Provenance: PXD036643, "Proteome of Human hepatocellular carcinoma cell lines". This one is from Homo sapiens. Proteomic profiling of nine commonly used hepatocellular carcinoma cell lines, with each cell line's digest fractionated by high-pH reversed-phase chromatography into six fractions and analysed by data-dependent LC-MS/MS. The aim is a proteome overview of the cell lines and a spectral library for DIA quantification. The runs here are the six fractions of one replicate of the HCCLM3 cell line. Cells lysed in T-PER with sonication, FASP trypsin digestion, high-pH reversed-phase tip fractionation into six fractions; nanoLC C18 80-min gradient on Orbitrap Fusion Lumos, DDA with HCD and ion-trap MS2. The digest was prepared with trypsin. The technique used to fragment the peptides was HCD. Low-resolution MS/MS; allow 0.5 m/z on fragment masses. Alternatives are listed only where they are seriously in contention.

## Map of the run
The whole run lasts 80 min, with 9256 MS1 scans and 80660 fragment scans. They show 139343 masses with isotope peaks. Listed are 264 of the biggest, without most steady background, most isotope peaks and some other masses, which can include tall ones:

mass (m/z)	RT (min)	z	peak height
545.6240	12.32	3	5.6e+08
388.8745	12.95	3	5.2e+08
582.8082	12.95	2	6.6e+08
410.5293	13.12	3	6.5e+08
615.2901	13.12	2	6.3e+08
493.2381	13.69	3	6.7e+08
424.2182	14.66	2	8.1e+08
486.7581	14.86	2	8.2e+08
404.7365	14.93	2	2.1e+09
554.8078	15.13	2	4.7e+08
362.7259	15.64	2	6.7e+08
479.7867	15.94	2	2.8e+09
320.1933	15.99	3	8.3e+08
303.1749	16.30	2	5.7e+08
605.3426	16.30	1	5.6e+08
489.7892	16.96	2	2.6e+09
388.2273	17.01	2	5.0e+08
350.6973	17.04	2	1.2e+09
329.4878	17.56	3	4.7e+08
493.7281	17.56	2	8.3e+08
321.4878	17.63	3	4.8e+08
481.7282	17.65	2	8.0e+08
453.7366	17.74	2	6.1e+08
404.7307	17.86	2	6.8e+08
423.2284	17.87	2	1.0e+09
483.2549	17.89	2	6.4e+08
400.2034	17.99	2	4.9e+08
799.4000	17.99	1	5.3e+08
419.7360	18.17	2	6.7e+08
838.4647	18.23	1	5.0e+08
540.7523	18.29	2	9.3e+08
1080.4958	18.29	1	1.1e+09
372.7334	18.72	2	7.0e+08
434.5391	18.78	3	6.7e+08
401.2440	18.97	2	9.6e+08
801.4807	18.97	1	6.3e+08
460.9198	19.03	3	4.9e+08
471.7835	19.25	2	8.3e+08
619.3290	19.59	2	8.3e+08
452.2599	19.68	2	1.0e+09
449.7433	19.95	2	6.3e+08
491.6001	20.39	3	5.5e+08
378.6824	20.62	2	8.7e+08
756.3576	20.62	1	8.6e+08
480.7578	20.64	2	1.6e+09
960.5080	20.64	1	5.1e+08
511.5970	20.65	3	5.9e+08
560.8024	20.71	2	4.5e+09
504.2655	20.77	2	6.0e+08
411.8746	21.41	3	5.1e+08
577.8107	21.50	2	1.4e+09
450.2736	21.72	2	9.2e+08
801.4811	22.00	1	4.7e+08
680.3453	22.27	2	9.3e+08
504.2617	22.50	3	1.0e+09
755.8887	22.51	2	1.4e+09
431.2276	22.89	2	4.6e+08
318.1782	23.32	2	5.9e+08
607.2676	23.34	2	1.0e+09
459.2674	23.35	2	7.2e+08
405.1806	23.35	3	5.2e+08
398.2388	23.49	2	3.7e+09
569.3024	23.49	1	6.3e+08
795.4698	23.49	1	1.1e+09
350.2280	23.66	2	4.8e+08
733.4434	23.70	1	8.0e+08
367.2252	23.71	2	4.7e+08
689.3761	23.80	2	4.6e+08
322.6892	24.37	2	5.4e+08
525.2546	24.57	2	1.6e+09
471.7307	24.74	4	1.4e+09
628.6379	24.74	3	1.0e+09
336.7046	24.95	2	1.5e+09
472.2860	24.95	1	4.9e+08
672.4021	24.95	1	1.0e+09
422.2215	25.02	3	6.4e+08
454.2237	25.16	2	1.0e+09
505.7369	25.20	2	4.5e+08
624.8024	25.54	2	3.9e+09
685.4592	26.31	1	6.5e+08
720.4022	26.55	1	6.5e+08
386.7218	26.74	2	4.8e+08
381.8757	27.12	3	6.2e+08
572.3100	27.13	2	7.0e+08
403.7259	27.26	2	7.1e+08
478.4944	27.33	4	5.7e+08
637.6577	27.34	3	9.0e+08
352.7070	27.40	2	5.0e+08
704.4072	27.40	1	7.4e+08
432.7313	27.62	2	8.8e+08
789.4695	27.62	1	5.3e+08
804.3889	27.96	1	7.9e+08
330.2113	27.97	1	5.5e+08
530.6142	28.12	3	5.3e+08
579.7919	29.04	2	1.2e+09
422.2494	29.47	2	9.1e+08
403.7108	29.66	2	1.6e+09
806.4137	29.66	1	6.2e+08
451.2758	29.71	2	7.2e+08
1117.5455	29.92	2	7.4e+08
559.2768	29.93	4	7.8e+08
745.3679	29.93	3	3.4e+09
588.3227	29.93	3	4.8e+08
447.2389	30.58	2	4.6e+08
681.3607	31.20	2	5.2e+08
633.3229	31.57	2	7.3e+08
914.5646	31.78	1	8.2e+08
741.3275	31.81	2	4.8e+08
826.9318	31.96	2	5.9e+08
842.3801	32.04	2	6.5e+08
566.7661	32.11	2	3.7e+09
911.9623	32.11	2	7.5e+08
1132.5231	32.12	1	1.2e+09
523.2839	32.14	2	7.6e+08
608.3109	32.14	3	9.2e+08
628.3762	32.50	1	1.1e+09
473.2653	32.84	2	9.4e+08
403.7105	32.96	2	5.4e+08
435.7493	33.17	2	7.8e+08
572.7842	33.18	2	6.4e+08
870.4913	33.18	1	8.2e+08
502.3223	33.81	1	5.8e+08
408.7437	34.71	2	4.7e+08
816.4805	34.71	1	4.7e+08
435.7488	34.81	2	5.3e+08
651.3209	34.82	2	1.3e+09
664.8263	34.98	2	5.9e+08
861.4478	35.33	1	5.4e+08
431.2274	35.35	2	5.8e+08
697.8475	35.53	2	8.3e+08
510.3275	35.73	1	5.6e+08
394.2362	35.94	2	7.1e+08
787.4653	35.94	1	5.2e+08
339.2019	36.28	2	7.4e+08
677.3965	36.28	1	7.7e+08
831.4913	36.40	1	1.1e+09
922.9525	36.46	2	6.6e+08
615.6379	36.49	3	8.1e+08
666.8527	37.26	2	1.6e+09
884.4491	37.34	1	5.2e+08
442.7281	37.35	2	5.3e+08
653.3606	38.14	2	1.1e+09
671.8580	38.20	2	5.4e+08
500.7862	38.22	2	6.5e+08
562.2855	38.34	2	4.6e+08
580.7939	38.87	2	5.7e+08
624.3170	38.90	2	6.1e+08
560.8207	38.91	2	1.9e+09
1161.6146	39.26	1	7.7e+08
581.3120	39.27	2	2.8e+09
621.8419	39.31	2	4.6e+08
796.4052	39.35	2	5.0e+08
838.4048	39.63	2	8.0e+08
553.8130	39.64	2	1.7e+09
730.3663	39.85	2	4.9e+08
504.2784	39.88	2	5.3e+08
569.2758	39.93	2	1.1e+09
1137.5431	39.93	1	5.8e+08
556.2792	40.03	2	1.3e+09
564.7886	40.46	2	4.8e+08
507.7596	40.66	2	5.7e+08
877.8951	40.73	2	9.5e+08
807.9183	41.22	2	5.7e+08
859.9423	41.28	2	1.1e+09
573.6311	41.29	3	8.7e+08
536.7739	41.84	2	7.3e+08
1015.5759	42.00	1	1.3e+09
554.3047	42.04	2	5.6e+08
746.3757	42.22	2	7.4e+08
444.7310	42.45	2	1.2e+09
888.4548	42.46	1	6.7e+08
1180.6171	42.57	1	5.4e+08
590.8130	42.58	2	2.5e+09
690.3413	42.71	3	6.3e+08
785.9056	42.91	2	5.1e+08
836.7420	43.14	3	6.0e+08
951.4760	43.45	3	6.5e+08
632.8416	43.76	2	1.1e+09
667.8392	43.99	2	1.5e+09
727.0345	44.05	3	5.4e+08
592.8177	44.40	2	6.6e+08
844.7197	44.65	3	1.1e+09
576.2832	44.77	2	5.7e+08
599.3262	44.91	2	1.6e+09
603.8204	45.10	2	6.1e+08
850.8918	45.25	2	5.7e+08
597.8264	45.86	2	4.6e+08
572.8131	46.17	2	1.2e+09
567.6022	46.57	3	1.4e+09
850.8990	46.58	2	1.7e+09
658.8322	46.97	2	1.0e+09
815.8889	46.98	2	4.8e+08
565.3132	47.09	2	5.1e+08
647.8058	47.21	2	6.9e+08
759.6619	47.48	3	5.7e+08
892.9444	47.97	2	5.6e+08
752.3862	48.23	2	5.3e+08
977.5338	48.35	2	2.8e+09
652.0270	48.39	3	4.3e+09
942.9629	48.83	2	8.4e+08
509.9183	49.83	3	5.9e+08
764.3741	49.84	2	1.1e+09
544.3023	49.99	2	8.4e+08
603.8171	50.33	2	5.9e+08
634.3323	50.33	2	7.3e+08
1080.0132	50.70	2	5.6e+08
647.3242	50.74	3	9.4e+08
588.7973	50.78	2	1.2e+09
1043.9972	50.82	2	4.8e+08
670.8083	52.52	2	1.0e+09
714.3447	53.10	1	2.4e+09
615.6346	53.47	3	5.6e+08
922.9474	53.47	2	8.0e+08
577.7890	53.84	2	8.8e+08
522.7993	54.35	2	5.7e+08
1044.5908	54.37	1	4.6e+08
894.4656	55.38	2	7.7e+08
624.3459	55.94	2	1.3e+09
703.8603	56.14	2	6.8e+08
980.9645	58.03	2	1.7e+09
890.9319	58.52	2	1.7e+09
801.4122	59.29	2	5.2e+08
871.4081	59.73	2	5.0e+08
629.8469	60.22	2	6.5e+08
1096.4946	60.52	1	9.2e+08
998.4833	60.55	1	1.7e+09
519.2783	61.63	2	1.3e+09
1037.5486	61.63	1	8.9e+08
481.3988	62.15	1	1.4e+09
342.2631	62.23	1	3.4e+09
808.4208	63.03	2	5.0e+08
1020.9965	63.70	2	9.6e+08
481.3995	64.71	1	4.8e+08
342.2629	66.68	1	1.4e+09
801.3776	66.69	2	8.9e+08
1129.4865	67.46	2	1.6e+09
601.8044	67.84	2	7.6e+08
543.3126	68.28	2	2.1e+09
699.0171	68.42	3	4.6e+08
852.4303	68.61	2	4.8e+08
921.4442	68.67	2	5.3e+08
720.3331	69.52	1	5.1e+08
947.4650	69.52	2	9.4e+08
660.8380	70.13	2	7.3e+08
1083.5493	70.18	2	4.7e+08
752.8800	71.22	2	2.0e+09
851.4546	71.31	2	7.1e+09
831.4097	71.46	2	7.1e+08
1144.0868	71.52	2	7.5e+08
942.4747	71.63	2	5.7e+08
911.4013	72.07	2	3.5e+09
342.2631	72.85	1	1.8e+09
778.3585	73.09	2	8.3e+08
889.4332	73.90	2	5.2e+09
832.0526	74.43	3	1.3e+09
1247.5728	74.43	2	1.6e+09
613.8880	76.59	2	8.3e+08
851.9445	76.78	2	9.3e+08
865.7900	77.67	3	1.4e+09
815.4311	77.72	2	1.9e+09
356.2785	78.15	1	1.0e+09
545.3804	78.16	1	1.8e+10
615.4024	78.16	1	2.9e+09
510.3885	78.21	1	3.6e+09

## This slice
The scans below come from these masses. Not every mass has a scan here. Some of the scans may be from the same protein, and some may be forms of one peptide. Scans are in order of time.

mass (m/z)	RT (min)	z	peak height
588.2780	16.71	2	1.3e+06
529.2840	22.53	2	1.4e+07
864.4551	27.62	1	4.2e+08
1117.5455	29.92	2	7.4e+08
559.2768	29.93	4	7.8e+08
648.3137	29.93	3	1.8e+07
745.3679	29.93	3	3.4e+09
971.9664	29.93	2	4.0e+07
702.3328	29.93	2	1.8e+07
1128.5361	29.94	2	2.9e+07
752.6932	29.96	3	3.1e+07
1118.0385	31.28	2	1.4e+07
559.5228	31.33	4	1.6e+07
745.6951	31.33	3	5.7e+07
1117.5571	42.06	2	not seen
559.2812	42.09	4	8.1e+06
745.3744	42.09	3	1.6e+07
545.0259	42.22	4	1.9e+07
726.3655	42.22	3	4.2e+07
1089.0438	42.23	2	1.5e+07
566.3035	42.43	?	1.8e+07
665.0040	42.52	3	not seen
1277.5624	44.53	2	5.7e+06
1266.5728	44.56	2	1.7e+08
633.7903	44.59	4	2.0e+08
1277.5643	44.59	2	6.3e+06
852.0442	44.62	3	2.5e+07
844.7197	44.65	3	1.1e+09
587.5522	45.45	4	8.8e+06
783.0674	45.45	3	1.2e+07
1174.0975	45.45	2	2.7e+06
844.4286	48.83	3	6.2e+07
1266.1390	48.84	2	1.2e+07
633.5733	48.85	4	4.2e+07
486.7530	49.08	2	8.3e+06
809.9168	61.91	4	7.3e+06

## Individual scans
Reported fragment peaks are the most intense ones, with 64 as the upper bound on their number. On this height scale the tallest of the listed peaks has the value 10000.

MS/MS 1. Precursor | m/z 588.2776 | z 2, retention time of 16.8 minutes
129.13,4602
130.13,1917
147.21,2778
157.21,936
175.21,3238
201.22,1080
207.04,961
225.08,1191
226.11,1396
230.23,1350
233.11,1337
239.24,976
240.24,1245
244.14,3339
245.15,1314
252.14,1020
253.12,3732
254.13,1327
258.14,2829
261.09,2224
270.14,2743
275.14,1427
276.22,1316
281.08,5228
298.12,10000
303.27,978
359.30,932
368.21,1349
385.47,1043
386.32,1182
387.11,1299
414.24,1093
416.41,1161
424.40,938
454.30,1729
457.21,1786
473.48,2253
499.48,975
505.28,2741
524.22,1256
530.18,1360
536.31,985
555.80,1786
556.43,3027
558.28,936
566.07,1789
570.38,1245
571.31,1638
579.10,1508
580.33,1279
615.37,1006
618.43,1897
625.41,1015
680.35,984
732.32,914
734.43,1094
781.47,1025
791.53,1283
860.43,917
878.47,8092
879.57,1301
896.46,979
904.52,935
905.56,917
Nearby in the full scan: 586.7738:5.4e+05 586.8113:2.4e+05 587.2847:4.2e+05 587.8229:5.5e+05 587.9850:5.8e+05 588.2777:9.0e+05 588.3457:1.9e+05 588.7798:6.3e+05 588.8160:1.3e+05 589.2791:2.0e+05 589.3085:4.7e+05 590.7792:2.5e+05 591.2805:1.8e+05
Match: C(+57.02)HPYLTQEK
How sure: 0.99
Source protein: Aldo-keto reductase family 1 member B10 (AKR1B10, O60218) (or a close relative)
Annotation:
129.13  y1-18
147.21  y1
244.14  y4-18(2+)
253.12  y4(2+)
258.14  y2-18
270.14  a2
276.22  y2
298.12  b2
505.28  y4
558.28  b4
618.43  y5
781.47  y6
860.43  y7-18
878.47  y7
879.57  y7+i

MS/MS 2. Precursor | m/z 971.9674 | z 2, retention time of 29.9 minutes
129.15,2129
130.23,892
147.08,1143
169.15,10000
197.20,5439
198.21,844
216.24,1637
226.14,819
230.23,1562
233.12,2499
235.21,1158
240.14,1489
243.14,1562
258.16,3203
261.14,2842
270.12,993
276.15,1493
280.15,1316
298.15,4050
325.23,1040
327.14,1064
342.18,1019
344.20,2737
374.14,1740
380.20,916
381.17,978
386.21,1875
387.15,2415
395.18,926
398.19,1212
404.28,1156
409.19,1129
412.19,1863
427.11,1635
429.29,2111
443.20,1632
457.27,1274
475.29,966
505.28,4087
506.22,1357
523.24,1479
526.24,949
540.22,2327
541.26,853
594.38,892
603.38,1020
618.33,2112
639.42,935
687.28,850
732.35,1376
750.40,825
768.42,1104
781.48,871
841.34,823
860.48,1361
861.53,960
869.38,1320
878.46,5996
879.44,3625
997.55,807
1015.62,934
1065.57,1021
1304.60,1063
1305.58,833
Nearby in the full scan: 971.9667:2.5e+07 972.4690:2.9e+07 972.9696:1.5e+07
Relative to scan 1, this peptide measures about 767.38 Da heavier. Shared peaks include scan 1's y1, y2, y4, y5, y6 and y7. Moved by the same mass: that scan's b2 to 1065.57 (b9 here).
Match: PVTNQVEC(+57.02)HPYLTQEK
How sure: 0.99
Source protein: Aldo-keto reductase family 1 member B10 (AKR1B10, O60218) (or a close relative)
Annotation:
129.15  y1-18
147.08  y1
169.15  a2
197.20  b2
258.16  y2-18
270.12  a3
276.15  y2
280.15  b3-18
298.15  b3
386.21  y3-18
387.15  y3-17
395.18  b4-17
404.28  y3
412.19  b4
505.28  y4
506.22  y4+i
523.24  b5-17
540.22  b5
541.26  b5+i
618.33  y5
639.42  b6
750.40  b7-18
768.42  b7
781.48  y6
860.48  y7-18
861.53  y7-18+i
878.46  y7
879.44  y7+i
997.55  y8-18
1015.62  y8
1065.57  b9
1304.60  y10
1305.58  y10+i

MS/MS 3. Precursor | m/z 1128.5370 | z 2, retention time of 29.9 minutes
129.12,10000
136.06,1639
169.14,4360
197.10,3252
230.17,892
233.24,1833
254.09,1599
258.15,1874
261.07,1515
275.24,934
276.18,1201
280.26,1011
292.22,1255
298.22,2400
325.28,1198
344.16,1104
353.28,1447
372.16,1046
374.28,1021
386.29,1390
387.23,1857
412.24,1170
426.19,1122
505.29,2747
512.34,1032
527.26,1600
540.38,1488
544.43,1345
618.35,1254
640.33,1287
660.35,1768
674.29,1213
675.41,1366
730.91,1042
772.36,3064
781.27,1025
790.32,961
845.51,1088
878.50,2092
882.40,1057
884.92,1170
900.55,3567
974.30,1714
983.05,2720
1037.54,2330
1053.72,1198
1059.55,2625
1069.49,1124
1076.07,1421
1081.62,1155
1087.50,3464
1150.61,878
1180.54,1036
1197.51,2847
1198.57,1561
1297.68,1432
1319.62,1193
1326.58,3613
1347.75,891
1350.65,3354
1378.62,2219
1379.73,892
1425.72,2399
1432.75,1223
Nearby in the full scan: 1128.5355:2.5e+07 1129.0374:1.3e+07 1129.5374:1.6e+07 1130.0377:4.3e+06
Match: YKPVTNQVEC(+57.02)HPYLTQEK plus a sodium ion in place of a proton (+21.982 Da), site not determined
How sure: 0.90
Source protein: Aldo-keto reductase family 1 member B10 (AKR1B10, O60218) (or a close relative)
Annotation:
129.12  y1-18
275.24  b2-17
292.22  b2
298.22  y2
372.16  b3-17
426.19  y3
527.26  y4
640.33  y5
675.41  a6
884.92  y14(2+)
900.55  y7
983.05  y16(2+)
1037.54  y8
1059.55  b9
1180.54  y9-17
1197.51  y9
1198.57  y9+i
1326.58  y10
1425.72  y11

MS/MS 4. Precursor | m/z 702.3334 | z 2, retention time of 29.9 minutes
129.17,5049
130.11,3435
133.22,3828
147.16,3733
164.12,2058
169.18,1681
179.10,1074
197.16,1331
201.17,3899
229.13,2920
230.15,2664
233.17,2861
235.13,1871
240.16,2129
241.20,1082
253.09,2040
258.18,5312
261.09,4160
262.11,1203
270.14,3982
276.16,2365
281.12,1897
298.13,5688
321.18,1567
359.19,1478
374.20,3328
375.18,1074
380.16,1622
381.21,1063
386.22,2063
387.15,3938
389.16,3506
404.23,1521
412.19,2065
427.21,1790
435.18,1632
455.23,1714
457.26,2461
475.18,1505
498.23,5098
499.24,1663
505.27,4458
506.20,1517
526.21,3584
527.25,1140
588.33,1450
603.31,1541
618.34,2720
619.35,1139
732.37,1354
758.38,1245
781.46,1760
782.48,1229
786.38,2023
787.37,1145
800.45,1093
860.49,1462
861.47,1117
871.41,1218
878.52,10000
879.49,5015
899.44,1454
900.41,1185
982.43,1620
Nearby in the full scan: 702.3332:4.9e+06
Against scan 1, this peptide measures about 228.11 Da heavier. Shared peaks include that scan's y1, y2, y4, y5, y6 and y7. Moved by the same mass: that scan's b2 to 526.21 (b4 here), b4 to 786.38 (b6 here).
Match: VEC(+57.02)HPYLTQEK
How sure: 0.99
Source protein: Aldo-keto reductase family 1 member B10 (AKR1B10, O60218) (or a close relative)
Annotation:
129.17  y1-18
147.16  y1
201.17  a2
229.13  b2
258.18  y2-18
276.16  y2
386.22  y3-18
387.15  y3-17
389.16  b3
404.23  y3
498.23  a4
505.27  y4
506.20  y4+i
526.21  b4
527.25  b4+i
588.33  y9(2+)
618.34  y5
619.35  y5+i
758.38  a6
781.46  y6
786.38  b6
787.37  b6+i
860.49  y7-18
871.41  a7
878.52  y7
879.49  y7+i
899.44  b7
982.43  b8-18

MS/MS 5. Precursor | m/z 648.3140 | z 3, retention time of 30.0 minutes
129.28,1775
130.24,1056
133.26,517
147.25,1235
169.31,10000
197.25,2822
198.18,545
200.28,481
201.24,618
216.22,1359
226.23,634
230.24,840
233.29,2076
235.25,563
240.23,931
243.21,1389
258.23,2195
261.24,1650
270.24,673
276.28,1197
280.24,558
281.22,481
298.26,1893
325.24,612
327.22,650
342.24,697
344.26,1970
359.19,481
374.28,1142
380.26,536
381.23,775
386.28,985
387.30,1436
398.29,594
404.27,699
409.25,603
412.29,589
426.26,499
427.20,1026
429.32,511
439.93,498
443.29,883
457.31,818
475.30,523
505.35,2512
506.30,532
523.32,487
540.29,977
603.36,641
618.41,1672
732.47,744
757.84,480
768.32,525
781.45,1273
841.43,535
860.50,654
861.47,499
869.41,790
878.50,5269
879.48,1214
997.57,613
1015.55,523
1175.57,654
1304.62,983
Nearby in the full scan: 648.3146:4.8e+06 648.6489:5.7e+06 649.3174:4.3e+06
The same neutral mass as scan 2, in a different charge state and at about the same time. Shared peaks include that scan's y2, y3, y4, y5, y6, y7, y8 and y10.
Match: PVTNQVEC(+57.02)HPYLTQEK
How sure: 0.99
Source protein: Aldo-keto reductase family 1 member B10 (AKR1B10, O60218) (or a close relative)
Annotation:
147.25  y1
169.31  a2
197.25  b2
258.23  y2-18
270.24  a3
276.28  y2
280.24  b3-18
298.26  b3
386.28  y3-18
387.30  y3-17
404.27  y3
412.29  b4
439.93  y7(2+)
505.35  y4
506.30  y4+i
523.32  b5-17
540.29  b5
618.41  y5
768.32  b7
781.45  y6
860.50  y7-18
878.50  y7
879.48  y7+i
997.57  y8-18
1015.55  y8
1175.57  y9
1304.62  y10

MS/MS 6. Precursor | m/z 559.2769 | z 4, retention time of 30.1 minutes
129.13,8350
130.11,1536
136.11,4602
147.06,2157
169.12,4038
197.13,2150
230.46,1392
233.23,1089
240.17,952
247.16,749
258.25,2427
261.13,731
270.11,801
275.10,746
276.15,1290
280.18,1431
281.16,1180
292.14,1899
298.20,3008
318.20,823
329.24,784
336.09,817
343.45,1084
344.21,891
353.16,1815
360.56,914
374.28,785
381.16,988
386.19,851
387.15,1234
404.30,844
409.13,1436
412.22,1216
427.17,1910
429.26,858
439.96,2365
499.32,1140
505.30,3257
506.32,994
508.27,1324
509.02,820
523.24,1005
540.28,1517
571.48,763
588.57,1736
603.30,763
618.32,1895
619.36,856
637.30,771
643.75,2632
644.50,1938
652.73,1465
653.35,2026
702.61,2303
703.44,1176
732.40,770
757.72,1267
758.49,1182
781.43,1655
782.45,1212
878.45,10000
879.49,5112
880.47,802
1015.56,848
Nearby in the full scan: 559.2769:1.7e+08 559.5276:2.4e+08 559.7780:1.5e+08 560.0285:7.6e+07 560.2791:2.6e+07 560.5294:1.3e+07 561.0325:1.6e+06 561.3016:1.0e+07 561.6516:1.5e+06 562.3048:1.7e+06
Relative to scan 3, the neutral mass is about 21.98 Da lighter. The peaks in common include that scan's b2. Shifted by that mass: that scan's y2 to 276.15, y3 to 404.30, y4 to 505.30, y5 to 618.32, y7 to 878.45.
Match: YKPVTNQVEC(+57.02)HPYLTQEK
How sure: 0.99
Source protein: Aldo-keto reductase family 1 member B10 (AKR1B10, O60218) (or a close relative)
Annotation:
129.13  y1-18
136.11  Imm-Y
147.06  y1
275.10  b2-17
276.15  y2
292.14  b2
386.19  y3-18
387.15  y3-17
404.30  y3
439.96  y7(2+)
505.30  y4
506.32  y4+i
508.27  y8(2+)
588.57  y9(2+)
618.32  y5
619.36  y5+i
652.73  y10(2+)
702.61  y11(2+)
781.43  y6
878.45  y7
879.49  y7+i
1015.56  y8

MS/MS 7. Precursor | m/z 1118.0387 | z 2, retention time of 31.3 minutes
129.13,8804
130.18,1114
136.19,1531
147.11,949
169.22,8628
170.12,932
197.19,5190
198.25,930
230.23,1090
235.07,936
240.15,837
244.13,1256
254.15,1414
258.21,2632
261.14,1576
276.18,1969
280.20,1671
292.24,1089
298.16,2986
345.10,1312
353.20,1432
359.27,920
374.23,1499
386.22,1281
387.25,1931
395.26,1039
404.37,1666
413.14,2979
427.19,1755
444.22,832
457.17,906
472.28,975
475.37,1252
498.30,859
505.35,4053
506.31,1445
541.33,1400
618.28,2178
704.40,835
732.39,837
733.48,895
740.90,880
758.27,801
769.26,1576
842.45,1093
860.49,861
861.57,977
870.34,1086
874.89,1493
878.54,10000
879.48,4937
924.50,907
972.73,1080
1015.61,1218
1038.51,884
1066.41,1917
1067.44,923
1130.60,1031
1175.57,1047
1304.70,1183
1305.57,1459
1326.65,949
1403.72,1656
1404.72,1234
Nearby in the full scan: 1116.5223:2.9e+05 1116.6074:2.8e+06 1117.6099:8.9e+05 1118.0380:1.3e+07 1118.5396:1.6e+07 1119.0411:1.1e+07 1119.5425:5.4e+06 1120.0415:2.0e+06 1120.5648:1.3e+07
Relative to scan 6, this peptide measures about 0.98 Da heavier. Recurring here: scan 6's b2, y1, y2, y3, y4, y5, y7 and y8.
Match: YKPVTN(+0.98)QVEC(+57.02)HPYLTQEK
How sure: 0.85
Source protein: Aldo-keto reductase family 1 member B10 (AKR1B10, O60218) (or a close relative)
Annotation:
129.13  y1-18
147.11  y1
258.21  y2-18
276.18  y2
292.24  b2
386.22  y3-18
387.25  y3-17
404.37  y3
505.35  y4
506.31  y4+i
618.28  y5
704.40  b6
860.49  y7-18
878.54  y7
879.48  y7+i
972.73  y16(2+)
1015.61  y8
1175.57  y9
1304.70  y10
1403.72  y11
1404.72  y11+i

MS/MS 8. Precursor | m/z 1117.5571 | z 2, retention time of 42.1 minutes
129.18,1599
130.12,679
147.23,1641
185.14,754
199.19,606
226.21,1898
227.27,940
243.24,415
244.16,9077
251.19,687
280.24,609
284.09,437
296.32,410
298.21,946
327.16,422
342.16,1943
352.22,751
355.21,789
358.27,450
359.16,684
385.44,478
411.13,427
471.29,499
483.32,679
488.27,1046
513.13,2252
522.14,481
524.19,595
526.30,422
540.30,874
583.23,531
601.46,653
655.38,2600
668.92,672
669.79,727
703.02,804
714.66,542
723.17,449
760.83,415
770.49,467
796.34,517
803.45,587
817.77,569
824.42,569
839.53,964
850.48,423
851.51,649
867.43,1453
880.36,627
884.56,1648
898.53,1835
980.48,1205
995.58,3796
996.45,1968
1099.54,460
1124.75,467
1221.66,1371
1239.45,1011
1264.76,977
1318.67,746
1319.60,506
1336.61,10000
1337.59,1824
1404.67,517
Match: GSPDRPWAKPEDPSLLEDPK
How sure: 0.99
Source protein: Aldo-keto reductase family 1 member B10 (AKR1B10, O60218) (or a close relative)
Annotation:
129.18  y1-18
147.23  y1
226.21  y2-18
244.16  y2
342.16  y3-17
359.16  y3
471.29  y4-17
488.27  y4
513.13  b5
583.23  y5-18
601.46  y5
796.34  b7
839.53  a8
850.48  b8-17
867.43  b8
898.53  y8
995.58  b9
996.45  b9+i
1221.66  b11
1239.45  y11
1318.67  b12-18
1336.61  b12
1337.59  b12+i

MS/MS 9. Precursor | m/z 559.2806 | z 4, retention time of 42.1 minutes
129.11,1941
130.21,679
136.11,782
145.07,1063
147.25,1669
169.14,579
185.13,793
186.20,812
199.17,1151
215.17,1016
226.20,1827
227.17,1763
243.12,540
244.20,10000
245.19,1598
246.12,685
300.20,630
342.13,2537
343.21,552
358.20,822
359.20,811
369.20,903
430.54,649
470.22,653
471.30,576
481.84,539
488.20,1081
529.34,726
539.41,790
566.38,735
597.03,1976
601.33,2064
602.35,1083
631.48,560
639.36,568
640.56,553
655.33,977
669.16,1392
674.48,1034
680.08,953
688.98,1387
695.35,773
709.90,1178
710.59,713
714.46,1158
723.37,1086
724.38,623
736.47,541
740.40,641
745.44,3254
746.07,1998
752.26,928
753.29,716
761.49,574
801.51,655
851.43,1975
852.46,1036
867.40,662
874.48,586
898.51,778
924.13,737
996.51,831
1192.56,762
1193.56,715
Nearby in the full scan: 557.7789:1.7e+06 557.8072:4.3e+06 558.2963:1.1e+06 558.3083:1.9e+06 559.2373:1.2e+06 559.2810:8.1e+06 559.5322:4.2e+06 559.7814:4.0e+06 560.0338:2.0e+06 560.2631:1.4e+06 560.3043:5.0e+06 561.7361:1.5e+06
Same neutral mass as scan 8, in a different charge state and at about the same time. Recurring here: scan 8's b8, y1, y2, y3, y4, y5 and y8.
Match: GSPDRPWAKPEDPSLLEDPK
How sure: 0.99
Source protein: Aldo-keto reductase family 1 member B10 (AKR1B10, O60218) (or a close relative)
Annotation:
129.11  y1-18
145.07  b2
147.25  y1
226.20  y2-18
244.20  y2
342.13  y3-17
359.20  y3
470.22  y4-18
488.20  y4
601.33  y5
602.35  y5+i
669.16  b12(2+)
714.46  y6
801.51  y7
867.40  b8
898.51  y8

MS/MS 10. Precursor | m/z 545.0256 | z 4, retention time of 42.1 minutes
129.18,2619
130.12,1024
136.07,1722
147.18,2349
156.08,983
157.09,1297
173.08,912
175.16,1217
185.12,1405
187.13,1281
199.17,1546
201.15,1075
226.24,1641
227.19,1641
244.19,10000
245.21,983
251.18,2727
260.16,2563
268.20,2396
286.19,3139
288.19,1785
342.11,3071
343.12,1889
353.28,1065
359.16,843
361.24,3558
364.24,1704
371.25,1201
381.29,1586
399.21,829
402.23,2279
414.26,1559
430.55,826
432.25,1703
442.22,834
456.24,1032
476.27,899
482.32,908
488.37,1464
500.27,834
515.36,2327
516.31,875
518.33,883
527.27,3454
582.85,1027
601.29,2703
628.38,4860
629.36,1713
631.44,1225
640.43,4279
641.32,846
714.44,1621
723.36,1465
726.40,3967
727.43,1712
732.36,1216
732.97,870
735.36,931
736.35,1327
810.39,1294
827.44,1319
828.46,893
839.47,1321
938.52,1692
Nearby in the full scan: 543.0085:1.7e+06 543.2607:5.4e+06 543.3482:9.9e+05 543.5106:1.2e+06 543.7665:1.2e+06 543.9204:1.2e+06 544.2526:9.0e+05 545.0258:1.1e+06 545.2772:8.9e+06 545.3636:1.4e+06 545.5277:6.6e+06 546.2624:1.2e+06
Compared with scan 9, this peptide measures about 57.02 Da lighter. Shared peaks include that scan's y1, y2, y3, y4, y5 and y6. Moved by the same mass, divided by the ion's charge: scan 9's b8 to 810.39 (b7 here), b12(2+) to 640.43 (b11(2+) here).
Match: SPDRPWAKPEDPSLLEDPK
How sure: 0.99
Source protein: Aldo-keto reductase family 1 member B10 (AKR1B10, O60218) (or a close relative)
Annotation:
147.18  y1
157.09  a2
185.12  b2
227.19  y2-17
244.19  y2
359.16  y3
456.24  b4
488.37  y4
518.33  b9(2+)
582.85  b10(2+)
601.29  y5
640.43  b11(2+)
714.44  y6
732.36  b13(2+)
810.39  b7
938.52  b8

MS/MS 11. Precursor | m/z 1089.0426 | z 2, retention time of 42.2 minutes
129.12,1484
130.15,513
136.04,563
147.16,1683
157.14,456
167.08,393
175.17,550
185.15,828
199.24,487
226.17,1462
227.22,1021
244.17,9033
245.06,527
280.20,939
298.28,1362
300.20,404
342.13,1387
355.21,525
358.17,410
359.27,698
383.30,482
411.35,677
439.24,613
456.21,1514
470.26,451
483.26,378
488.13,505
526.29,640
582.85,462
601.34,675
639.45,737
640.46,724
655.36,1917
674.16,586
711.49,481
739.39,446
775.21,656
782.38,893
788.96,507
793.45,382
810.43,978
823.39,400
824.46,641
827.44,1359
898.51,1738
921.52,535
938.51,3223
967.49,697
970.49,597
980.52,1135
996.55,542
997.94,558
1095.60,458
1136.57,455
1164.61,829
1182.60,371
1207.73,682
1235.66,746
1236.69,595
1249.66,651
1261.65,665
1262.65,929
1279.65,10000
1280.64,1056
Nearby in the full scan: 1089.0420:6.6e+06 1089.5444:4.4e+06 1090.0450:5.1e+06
Same neutral mass as scan 10, at another charge and at about the same time. Shared peaks include scan 10's b4, b7, b8, y1, y2, y3, y4 and y5.
Match: SPDRPWAKPEDPSLLEDPK
How sure: 0.99
Source protein: Aldo-keto reductase family 1 member B10 (AKR1B10, O60218) (or a close relative)
Annotation:
129.12  y1-18
147.16  y1
157.14  a2
167.08  b2-18
185.15  b2
226.17  y2-18
244.17  y2
300.20  b3
342.13  y3-17
359.27  y3
439.24  b4-17
456.21  b4
470.26  y4-18
488.13  y4
601.34  y5
739.39  b6
782.38  a7
793.45  b7-17
810.43  b7
898.51  y8
921.52  b8-17
938.51  b8
996.55  y9-17
1136.57  a10
1164.61  b10
1261.65  b11-18
1262.65  b11-17
1279.65  b11
1280.64  b11+i

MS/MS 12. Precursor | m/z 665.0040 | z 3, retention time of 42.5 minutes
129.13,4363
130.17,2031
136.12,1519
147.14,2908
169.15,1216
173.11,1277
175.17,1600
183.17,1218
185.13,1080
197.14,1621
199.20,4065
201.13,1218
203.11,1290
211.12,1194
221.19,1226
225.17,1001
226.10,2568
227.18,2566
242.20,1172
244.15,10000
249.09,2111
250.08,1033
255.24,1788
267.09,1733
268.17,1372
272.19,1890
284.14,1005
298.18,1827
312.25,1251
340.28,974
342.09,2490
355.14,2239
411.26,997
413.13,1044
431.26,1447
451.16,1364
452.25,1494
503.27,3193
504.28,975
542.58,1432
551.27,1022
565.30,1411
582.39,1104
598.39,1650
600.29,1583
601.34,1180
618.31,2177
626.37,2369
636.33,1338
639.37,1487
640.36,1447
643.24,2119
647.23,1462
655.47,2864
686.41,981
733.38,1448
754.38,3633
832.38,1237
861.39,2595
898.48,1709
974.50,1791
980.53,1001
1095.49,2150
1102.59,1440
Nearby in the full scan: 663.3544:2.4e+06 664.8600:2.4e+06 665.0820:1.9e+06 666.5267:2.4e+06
Compared with scan 11, the neutral mass is about 184.08 Da lighter. The peaks in common include scan 11's y1, y2, y5 and y8. Moved by the same mass: scan 11's b4 to 272.19 (b2 here), b7 to 626.37 (b5 here), b8 to 754.38 (b6 here), b10 to 980.53 (b8 here), b11 to 1095.49 (b9 here).
Match: DRPWAKPEDPSLLEDPK
How sure: 0.99
Source protein: Aldo-keto reductase family 1 member B10 (AKR1B10, O60218) (or a close relative)
Annotation:
129.13  y1-18
147.14  y1
185.13  b3(2+)
226.10  y2-18
244.15  y2
272.19  b2
601.34  y5
626.37  b5
754.38  b6
861.39  y15(2+)
898.48  y8
980.53  b8
1095.49  b9

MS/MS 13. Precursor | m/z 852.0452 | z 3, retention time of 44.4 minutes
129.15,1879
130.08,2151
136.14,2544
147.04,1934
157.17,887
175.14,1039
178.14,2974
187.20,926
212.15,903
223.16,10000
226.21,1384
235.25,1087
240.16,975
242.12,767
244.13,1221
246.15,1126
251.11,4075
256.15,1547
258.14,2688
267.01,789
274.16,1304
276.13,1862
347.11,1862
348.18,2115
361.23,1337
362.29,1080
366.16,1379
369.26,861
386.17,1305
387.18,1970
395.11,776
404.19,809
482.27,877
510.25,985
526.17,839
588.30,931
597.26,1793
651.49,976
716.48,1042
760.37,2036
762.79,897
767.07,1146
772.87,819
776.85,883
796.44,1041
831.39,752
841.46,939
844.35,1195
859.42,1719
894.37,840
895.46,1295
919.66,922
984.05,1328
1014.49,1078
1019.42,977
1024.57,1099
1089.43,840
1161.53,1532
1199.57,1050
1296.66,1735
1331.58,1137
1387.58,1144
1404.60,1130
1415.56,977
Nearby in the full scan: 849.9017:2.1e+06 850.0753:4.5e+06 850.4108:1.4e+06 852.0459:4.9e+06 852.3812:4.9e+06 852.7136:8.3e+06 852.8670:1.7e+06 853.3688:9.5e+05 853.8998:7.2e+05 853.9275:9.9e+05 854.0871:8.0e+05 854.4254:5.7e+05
Match: HIDC(+57.02)AYVYQNEHEVGEAIQEK plus a sodium ion in place of a proton (+21.982 Da), site not determined
How sure: 0.90
Source protein: Aldo-keto reductase family 1 member B10 (AKR1B10, O60218)
Annotation:
130.08  y1-17
136.14  Imm-Y
147.04  y1
223.16  a2
251.11  b2
258.14  y2-18
276.13  y2
348.18  b3-18
366.16  b3
386.17  y3-18
387.18  y3-17
404.19  y3
526.17  b4
588.30  y5
597.26  b5
760.37  b6
767.07  y13(2+)
796.44  y7
831.39  a7
859.42  b7
895.46  y8
984.05  b16(2+)
1019.42  b17(2+)
1024.57  y9
1161.53  y10
1387.58  y12-17
1404.60  y12

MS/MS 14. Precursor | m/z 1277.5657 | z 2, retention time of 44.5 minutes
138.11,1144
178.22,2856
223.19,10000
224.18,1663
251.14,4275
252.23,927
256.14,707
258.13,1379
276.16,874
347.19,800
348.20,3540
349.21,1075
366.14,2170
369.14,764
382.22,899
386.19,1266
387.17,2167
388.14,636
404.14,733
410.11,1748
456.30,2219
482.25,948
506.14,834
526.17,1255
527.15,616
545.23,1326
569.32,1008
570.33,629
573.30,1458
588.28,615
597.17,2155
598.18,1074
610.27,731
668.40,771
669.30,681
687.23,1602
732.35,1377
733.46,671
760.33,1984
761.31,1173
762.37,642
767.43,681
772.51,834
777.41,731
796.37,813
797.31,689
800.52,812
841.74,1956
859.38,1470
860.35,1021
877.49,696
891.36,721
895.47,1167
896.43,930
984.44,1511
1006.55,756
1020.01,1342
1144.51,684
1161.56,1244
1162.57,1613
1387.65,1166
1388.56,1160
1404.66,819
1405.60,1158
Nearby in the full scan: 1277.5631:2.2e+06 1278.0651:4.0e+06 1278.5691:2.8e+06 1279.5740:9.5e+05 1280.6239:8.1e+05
The same neutral mass as scan 13, at another charge and at about the same time. Recurring here: scan 13's b7, y2, y3, y5, y7, y8, y10 and y12.
Match: HIDC(+57.02)AYVYQNEHEVGEAIQEK plus a sodium ion in place of a proton (+21.982 Da), site not determined
How sure: 0.90
Source protein: Aldo-keto reductase family 1 member B10 (AKR1B10, O60218)
Annotation:
223.19  a2
251.14  b2
258.13  y2-18
276.16  y2
348.20  b3-18
366.14  b3
386.19  y3-18
387.17  y3-17
388.14  y3-17+i
404.14  y3
526.17  b4
569.32  a5
588.28  y5
597.17  b5
598.18  b5+i
732.35  a6
760.33  b6
761.31  b6+i
796.37  y7
859.38  b7
860.35  b7+i
877.49  y8-18
895.47  y8
1144.51  y10-17
1161.56  y10
1387.65  y12-17
1388.56  y12-17+i
1404.66  y12

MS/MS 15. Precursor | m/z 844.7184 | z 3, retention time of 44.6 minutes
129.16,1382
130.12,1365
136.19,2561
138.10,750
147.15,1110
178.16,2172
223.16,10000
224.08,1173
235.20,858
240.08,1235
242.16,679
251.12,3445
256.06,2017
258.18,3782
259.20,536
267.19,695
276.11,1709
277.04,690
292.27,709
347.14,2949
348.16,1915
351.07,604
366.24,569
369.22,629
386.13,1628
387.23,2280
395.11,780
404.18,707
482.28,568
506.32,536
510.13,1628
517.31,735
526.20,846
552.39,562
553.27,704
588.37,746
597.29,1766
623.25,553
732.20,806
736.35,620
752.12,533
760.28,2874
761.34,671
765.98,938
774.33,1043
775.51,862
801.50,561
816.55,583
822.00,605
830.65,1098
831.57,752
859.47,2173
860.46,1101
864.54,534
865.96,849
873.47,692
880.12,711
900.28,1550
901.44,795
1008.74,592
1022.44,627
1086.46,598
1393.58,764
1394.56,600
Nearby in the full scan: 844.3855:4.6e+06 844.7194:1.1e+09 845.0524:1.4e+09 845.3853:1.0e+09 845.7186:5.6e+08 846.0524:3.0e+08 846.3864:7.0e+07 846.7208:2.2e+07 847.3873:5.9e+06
Relative to scan 13, this peptide measures about 21.98 Da lighter. The peaks in common include scan 13's b4, b5, b6, b7, y1, y2, y3 and y5. Moved by the same mass: that scan's y7 to 774.33, y8 to 873.47.
Match: HIDC(+57.02)AYVYQNEHEVGEAIQEK
How sure: 0.99
Source protein: Aldo-keto reductase family 1 member B10 (AKR1B10, O60218)
Annotation:
129.16  y1-18
136.19  Imm-Y
147.15  y1
223.16  a2
251.12  b2
258.18  y2-18
276.11  y2
366.24  b3
386.13  y3-18
387.23  y3-17
404.18  y3
517.31  y4
526.20  b4
588.37  y5
597.29  b5
732.20  a6
760.28  b6
761.34  b6+i
765.98  b12(2+)
774.33  y7
830.65  b13(2+)
859.47  b7
860.46  b7+i
873.47  y8
880.12  b14(2+)
1022.44  b8
1393.58  b11
1394.56  b11+i

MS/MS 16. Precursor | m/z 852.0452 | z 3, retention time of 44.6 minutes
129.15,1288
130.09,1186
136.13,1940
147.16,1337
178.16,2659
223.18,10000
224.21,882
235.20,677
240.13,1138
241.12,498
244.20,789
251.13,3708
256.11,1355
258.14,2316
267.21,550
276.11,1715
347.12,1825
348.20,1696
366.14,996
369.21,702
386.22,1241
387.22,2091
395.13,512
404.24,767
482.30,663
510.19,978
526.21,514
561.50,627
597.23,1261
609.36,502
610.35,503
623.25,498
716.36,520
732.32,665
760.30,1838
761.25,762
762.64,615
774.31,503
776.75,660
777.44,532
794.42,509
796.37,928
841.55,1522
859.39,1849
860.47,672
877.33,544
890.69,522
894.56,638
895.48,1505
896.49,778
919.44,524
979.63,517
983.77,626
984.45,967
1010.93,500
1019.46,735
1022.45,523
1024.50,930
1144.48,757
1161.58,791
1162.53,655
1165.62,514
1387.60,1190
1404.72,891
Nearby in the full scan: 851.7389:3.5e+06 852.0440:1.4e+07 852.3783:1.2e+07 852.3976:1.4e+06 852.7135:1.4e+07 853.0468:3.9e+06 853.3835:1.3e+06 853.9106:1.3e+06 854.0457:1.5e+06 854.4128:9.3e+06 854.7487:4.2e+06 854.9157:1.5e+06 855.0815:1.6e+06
The same precursor as scan 13 and at about the same time. A modification may sit on another residue here, which would move the fragments between the two sites. Shared peaks include scan 13's b7, b17(2+), y1, y2, y3, y9, y10 and y12.
Match: HIDC(+57.02)AYVYQNEHEVGEAIQEK + a sodium ion in place of a proton (+21.982 Da) (site open)
How sure: 0.90
Source protein: Aldo-keto reductase family 1 member B10 (AKR1B10, O60218)
Annotation:
129.15  y1-18
136.13  Imm-Y
147.16  y1
223.18  a2
251.13  b2
258.14  y2-18
276.11  y2
366.14  b3
386.22  y3-18
387.22  y3-17
404.24  y3
526.21  b4
597.23  b5
732.32  a6
760.30  b6
761.25  b6+i
774.31  y7
841.55  b13(2+)
859.39  b7
860.47  b7+i
919.44  b15(2+)
979.63  y16(2+)
1019.46  b17(2+)
1022.45  b8
1024.50  y9
1161.58  y10
1162.53  y10+i
1387.60  y12-17
1404.72  y12

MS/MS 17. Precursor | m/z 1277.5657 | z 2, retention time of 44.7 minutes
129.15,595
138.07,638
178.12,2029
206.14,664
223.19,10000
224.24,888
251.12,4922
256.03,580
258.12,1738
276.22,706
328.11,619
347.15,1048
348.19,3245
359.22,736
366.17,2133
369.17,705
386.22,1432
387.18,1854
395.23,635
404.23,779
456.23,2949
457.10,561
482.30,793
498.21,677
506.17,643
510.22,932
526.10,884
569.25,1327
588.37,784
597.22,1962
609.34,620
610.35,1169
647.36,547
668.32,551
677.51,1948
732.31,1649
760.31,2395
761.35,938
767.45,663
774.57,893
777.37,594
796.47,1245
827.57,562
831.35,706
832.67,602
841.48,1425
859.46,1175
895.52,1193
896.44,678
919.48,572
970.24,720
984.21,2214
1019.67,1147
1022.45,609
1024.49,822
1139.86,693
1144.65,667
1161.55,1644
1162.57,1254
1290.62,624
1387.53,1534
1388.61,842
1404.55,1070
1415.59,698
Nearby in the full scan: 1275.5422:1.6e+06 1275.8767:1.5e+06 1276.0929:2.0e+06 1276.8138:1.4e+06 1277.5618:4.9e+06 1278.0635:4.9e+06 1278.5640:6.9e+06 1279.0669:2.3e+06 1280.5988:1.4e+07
Same precursor as scan 14 and at about the same time. Recurring here: scan 14's b7, y2, y3, y5, y7, y8, y10 and y12.
Match: HIDC(+57.02)AYVYQNEHEVGEAIQEK with a sodium ion in place of a proton (+21.982 Da) (unlocalised)
How sure: 0.90
Source protein: Aldo-keto reductase family 1 member B10 (AKR1B10, O60218)
Annotation:
129.15  y1-18
223.19  a2
251.12  b2
258.12  y2-18
276.22  y2
348.19  b3-18
366.17  b3
386.22  y3-18
387.18  y3-17
404.23  y3
498.21  a4
526.10  b4
569.25  a5
588.37  y5
597.22  b5
732.31  a6
760.31  b6
761.35  b6+i
796.47  y7
831.35  a7
841.48  b7-18
859.46  b7
895.52  y8
896.44  y8+i
1019.67  b17(2+)
1022.45  b8
1024.49  y9
1144.65  y10-17
1161.55  y10
1162.57  y10+i
1290.62  y11
1387.53  y12-17
1388.61  y12-17+i
1404.55  y12

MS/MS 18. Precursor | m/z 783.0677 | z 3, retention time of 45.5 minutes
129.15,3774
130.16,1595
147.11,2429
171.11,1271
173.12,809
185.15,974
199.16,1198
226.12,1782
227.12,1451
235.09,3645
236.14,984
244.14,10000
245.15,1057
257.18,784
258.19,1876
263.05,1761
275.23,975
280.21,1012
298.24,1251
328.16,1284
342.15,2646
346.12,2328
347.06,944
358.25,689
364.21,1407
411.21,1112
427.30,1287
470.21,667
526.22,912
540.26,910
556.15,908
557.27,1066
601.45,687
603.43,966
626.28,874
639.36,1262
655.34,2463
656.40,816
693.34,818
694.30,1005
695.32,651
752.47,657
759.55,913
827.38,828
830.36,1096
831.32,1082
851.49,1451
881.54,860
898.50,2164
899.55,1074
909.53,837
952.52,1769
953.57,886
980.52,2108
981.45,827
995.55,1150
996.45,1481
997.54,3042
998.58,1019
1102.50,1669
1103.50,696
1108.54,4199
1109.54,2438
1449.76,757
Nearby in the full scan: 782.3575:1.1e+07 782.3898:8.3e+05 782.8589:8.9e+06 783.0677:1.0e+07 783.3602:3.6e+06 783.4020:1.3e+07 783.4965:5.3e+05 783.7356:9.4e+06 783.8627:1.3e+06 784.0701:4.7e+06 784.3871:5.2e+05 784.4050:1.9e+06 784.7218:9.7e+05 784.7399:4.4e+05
Compared with scan 8, the neutral mass is about 113.08 Da heavier. The peaks in common include scan 8's y1, y2, y5 and y8. Shifted by that mass: scan 8's b5 to 626.28 (b6 here), b7 to 909.53 (b8 here), b8 to 980.52 (b9 here), b9 to 1108.54 (b10 here), b12 to 1449.76 (b13 here).
Match: LGSPDRPWAKPEDPSLLEDPK
How sure: 0.99
Source protein: Aldo-keto reductase family 1 member B10 (AKR1B10, O60218) (or a close relative)
Annotation:
129.15  y1-18
147.11  y1
171.11  b2
226.12  y2-18
244.14  y2
258.19  b3
342.15  y3-17
601.45  y5
603.43  b11(2+)
626.28  b6
881.54  y8-17 or a8
898.50  y8
899.55  y8+i
909.53  b8
952.52  a9
980.52  b9
981.45  b9+i
996.45  y9-17
1108.54  b10
1109.54  b10+i
1449.76  b13

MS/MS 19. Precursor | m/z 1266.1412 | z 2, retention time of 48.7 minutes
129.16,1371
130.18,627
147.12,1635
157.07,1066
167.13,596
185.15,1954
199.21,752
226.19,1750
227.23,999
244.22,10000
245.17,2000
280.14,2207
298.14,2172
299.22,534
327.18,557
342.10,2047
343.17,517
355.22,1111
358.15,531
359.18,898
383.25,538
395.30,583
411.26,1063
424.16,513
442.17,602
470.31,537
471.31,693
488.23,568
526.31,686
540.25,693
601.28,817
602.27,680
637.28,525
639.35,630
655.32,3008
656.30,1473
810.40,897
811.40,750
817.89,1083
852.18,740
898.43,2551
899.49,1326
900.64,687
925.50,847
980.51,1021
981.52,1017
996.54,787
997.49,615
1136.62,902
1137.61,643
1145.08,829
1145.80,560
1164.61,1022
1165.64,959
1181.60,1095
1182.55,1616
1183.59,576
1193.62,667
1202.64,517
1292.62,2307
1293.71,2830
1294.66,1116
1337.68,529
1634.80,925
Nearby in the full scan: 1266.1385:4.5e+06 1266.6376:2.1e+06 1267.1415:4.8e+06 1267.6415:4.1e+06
Compared with scan 18, the neutral mass is about 184.09 Da heavier. Recurring here: scan 18's y1, y2, y5 and y8. Moved by the same mass: scan 18's b2 to 355.22 (b4 here), b3 to 442.17 (b5 here), b6 to 810.40 (b8 here), b9 to 1164.61 (b11 here), b10 to 1292.62 (b12 here).
Match: SPLGSPDRPWAKPEDPSLLEDPK
How sure: 0.98
Source protein: Aldo-keto reductase family 1 member B10 (AKR1B10, O60218) (or a close relative)
Annotation:
129.16  y1-18
147.12  y1
157.07  a2
167.13  b2-18
185.15  b2
226.19  y2-18
244.22  y2
280.14  b3-18
298.14  b3
327.18  a4
342.10  y3-17
355.22  b4
359.18  y3
424.16  b5-18
442.17  b5
470.31  y4-18
471.31  y4-17
488.23  y4
601.28  y5
637.28  b7-17
810.40  b8
898.43  y8
899.49  y8+i
996.54  y9-17
997.49  y9-17+i
1136.62  a11
1164.61  b11
1292.62  b12

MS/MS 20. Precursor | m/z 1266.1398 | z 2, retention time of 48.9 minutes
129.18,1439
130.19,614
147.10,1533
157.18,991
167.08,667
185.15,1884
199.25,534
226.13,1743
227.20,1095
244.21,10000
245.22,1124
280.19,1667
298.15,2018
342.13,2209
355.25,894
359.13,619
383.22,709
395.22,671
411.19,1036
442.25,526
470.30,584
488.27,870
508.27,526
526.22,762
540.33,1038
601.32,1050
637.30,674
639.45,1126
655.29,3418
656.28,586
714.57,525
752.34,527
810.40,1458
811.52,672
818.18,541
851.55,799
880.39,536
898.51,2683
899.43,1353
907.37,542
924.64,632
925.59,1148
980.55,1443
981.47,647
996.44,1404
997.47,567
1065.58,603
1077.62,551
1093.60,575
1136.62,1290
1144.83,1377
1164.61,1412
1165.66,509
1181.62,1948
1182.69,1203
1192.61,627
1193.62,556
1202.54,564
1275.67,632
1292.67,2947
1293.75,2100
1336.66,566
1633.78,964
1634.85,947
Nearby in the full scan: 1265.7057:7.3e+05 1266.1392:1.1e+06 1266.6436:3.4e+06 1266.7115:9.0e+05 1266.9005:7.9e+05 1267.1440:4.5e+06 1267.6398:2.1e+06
The same precursor as scan 19 and at about the same time. Recurring here: that scan's b11, b12, y1, y2, y3, y4, y5 and y8.
Match: SPLGSPDRPWAKPEDPSLLEDPK
How sure: 0.99
Source protein: Aldo-keto reductase family 1 member B10 (AKR1B10, O60218) (or a close relative)
Annotation:
129.18  y1-18
147.10  y1
157.18  a2
167.08  b2-18
185.15  b2
226.13  y2-18
244.21  y2
280.19  b3-18
298.15  b3
342.13  y3-17
355.25  b4
359.13  y3
442.25  b5
470.30  y4-18
488.27  y4
601.32  y5
637.30  b7-17
714.57  y6
810.40  b8
811.52  b8+i
880.39  y8-18
898.51  y8
899.43  y8+i
907.37  b9
996.44  y9-17
997.47  y9-17+i
1065.58  a10
1093.60  b10
1136.62  a11
1144.83  b21(2+)
1164.61  b11
1165.66  b11+i
1275.67  b12-17
1292.67  b12
1293.75  b12+i
1633.78  b15
1634.85  b15+i

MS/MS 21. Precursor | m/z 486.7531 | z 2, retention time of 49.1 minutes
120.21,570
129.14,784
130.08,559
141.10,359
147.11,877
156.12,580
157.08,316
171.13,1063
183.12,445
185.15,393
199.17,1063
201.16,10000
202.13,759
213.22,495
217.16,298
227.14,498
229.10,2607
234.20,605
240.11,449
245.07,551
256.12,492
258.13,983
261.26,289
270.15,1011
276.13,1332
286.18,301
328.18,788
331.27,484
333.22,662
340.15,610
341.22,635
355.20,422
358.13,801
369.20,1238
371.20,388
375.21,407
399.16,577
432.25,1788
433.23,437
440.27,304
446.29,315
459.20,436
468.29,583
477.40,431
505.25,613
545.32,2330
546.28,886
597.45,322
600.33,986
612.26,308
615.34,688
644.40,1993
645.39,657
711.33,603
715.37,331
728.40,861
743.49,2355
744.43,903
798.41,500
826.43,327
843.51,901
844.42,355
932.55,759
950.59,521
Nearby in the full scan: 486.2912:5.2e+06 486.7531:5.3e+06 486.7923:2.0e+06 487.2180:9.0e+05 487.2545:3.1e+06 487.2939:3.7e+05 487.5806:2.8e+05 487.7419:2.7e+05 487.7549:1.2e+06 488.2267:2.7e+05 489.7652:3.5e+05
Match: unidentified

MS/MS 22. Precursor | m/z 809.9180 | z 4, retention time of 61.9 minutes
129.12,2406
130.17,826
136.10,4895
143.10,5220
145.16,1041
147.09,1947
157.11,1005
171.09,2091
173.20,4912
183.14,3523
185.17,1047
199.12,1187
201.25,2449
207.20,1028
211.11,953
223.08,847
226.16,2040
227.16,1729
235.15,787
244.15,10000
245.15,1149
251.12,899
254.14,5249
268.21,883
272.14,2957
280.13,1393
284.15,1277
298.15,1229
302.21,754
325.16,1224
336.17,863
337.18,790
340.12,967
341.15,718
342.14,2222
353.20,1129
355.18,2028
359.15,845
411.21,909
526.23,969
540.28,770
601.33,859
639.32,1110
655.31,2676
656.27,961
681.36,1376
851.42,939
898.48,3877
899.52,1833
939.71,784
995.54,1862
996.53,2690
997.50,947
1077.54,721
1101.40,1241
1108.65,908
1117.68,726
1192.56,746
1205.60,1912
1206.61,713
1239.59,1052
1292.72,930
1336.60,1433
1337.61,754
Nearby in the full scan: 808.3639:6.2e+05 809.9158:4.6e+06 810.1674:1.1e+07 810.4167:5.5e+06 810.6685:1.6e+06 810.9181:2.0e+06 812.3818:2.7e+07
Compared with scan 19, this peptide measures about 705.38 Da heavier. Recurring here: scan 19's y1, y2, y3, y5 and y8.
Match: GITVTAYSPLGSPDRPWAKPEDPSLLEDPK
How sure: 0.90
Source protein: Aldo-keto reductase family 1 member B10 (AKR1B10, O60218) (or a close relative)
Annotation:
129.12  y1-18
136.10  Imm-Y
143.10  a2
147.09  y1
171.09  b2
226.16  y2-18
244.15  y2
254.14  b3-18
272.14  b3
342.14  y3-17
353.20  b4-18
359.15  y3
601.33  y5
898.48  y8
899.52  y8+i
939.71  y16(2+)
995.54  y9-18
1108.65  y20-18(2+)
1117.68  y20(2+)
1239.59  y11

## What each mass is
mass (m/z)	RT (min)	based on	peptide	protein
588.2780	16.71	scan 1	C(+57.02)HPYLTQEK	AKR1B10 (or a close relative)
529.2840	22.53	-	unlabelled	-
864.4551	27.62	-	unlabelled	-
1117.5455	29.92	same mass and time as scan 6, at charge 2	YKPVTNQVEC(+57.02)HPYLTQEK	AKR1B10 (or a close relative)
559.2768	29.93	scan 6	YKPVTNQVEC(+57.02)HPYLTQEK	AKR1B10 (or a close relative)
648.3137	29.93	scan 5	PVTNQVEC(+57.02)HPYLTQEK	AKR1B10 (or a close relative)
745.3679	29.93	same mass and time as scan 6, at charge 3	YKPVTNQVEC(+57.02)HPYLTQEK	AKR1B10 (or a close relative)
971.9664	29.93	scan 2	PVTNQVEC(+57.02)HPYLTQEK	AKR1B10 (or a close relative)
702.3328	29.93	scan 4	VEC(+57.02)HPYLTQEK	AKR1B10 (or a close relative)
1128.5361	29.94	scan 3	YKPVTNQVEC(+57.02)HPYLTQEK with a sodium ion in place of a proton (+21.982 Da); the site is not settled	AKR1B10 (or a close relative)
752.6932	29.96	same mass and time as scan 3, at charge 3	YKPVTNQVEC(+57.02)HPYLTQEK and a sodium ion in place of a proton (+21.982 Da), position not fixed by the fragments	AKR1B10 (or a close relative)
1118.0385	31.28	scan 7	YKPVTN(+0.98)QVEC(+57.02)HPYLTQEK	AKR1B10 (or a close relative)
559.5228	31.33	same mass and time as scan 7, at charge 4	YKPVTN(+0.98)QVEC(+57.02)HPYLTQEK	AKR1B10 (or a close relative)
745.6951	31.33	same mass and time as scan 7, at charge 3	YKPVTN(+0.98)QVEC(+57.02)HPYLTQEK	AKR1B10 (or a close relative)
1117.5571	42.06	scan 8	GSPDRPWAKPEDPSLLEDPK	AKR1B10 (or a close relative)
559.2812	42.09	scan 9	GSPDRPWAKPEDPSLLEDPK	AKR1B10 (or a close relative)
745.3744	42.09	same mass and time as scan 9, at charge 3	GSPDRPWAKPEDPSLLEDPK	AKR1B10 (or a close relative)
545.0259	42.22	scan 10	SPDRPWAKPEDPSLLEDPK	AKR1B10 (or a close relative)
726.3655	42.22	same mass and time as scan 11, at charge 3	SPDRPWAKPEDPSLLEDPK	AKR1B10 (or a close relative)
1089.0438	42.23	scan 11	SPDRPWAKPEDPSLLEDPK	AKR1B10 (or a close relative)
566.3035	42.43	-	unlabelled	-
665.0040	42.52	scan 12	DRPWAKPEDPSLLEDPK	AKR1B10 (or a close relative)
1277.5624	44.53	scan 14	HIDC(+57.02)AYVYQNEHEVGEAIQEK with a sodium ion in place of a proton (+21.982 Da); the site is not settled	AKR1B10
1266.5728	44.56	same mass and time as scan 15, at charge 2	HIDC(+57.02)AYVYQNEHEVGEAIQEK	AKR1B10
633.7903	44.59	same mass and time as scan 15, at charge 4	HIDC(+57.02)AYVYQNEHEVGEAIQEK	AKR1B10
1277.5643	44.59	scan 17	HIDC(+57.02)AYVYQNEHEVGEAIQEK and a sodium ion in place of a proton (+21.982 Da), position not fixed by the fragments	AKR1B10
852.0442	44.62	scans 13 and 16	HIDC(+57.02)AYVYQNEHEVGEAIQEK, carrying a sodium ion in place of a proton (+21.982 Da) at an undetermined site	AKR1B10
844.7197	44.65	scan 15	HIDC(+57.02)AYVYQNEHEVGEAIQEK	AKR1B10
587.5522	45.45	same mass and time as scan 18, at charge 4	LGSPDRPWAKPEDPSLLEDPK	AKR1B10 (or a close relative)
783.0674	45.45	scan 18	LGSPDRPWAKPEDPSLLEDPK	AKR1B10 (or a close relative)
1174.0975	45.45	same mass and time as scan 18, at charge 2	LGSPDRPWAKPEDPSLLEDPK	AKR1B10 (or a close relative)
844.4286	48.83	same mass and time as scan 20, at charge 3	SPLGSPDRPWAKPEDPSLLEDPK	AKR1B10 (or a close relative)
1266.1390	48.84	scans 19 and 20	SPLGSPDRPWAKPEDPSLLEDPK	AKR1B10 (or a close relative)
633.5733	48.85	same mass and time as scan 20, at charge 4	SPLGSPDRPWAKPEDPSLLEDPK	AKR1B10 (or a close relative)
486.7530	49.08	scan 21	unlabelled	-
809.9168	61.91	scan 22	GITVTAYSPLGSPDRPWAKPEDPSLLEDPK	AKR1B10 (or a close relative)

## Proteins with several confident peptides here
- Scans 1, 2, 3, 4, 5, 6, 7, 8, 9, 10, 11, 12, 13, 14, 15, 16, 17, 18, 19, 20 and 22: 11 peptides of Aldo-keto reductase family 1 member B10 (AKR1B10, O60218). These scans cover residues 42-62, 178-195 and 204-233 of its 316 residues. 10 of the peptides could also come from a close relative.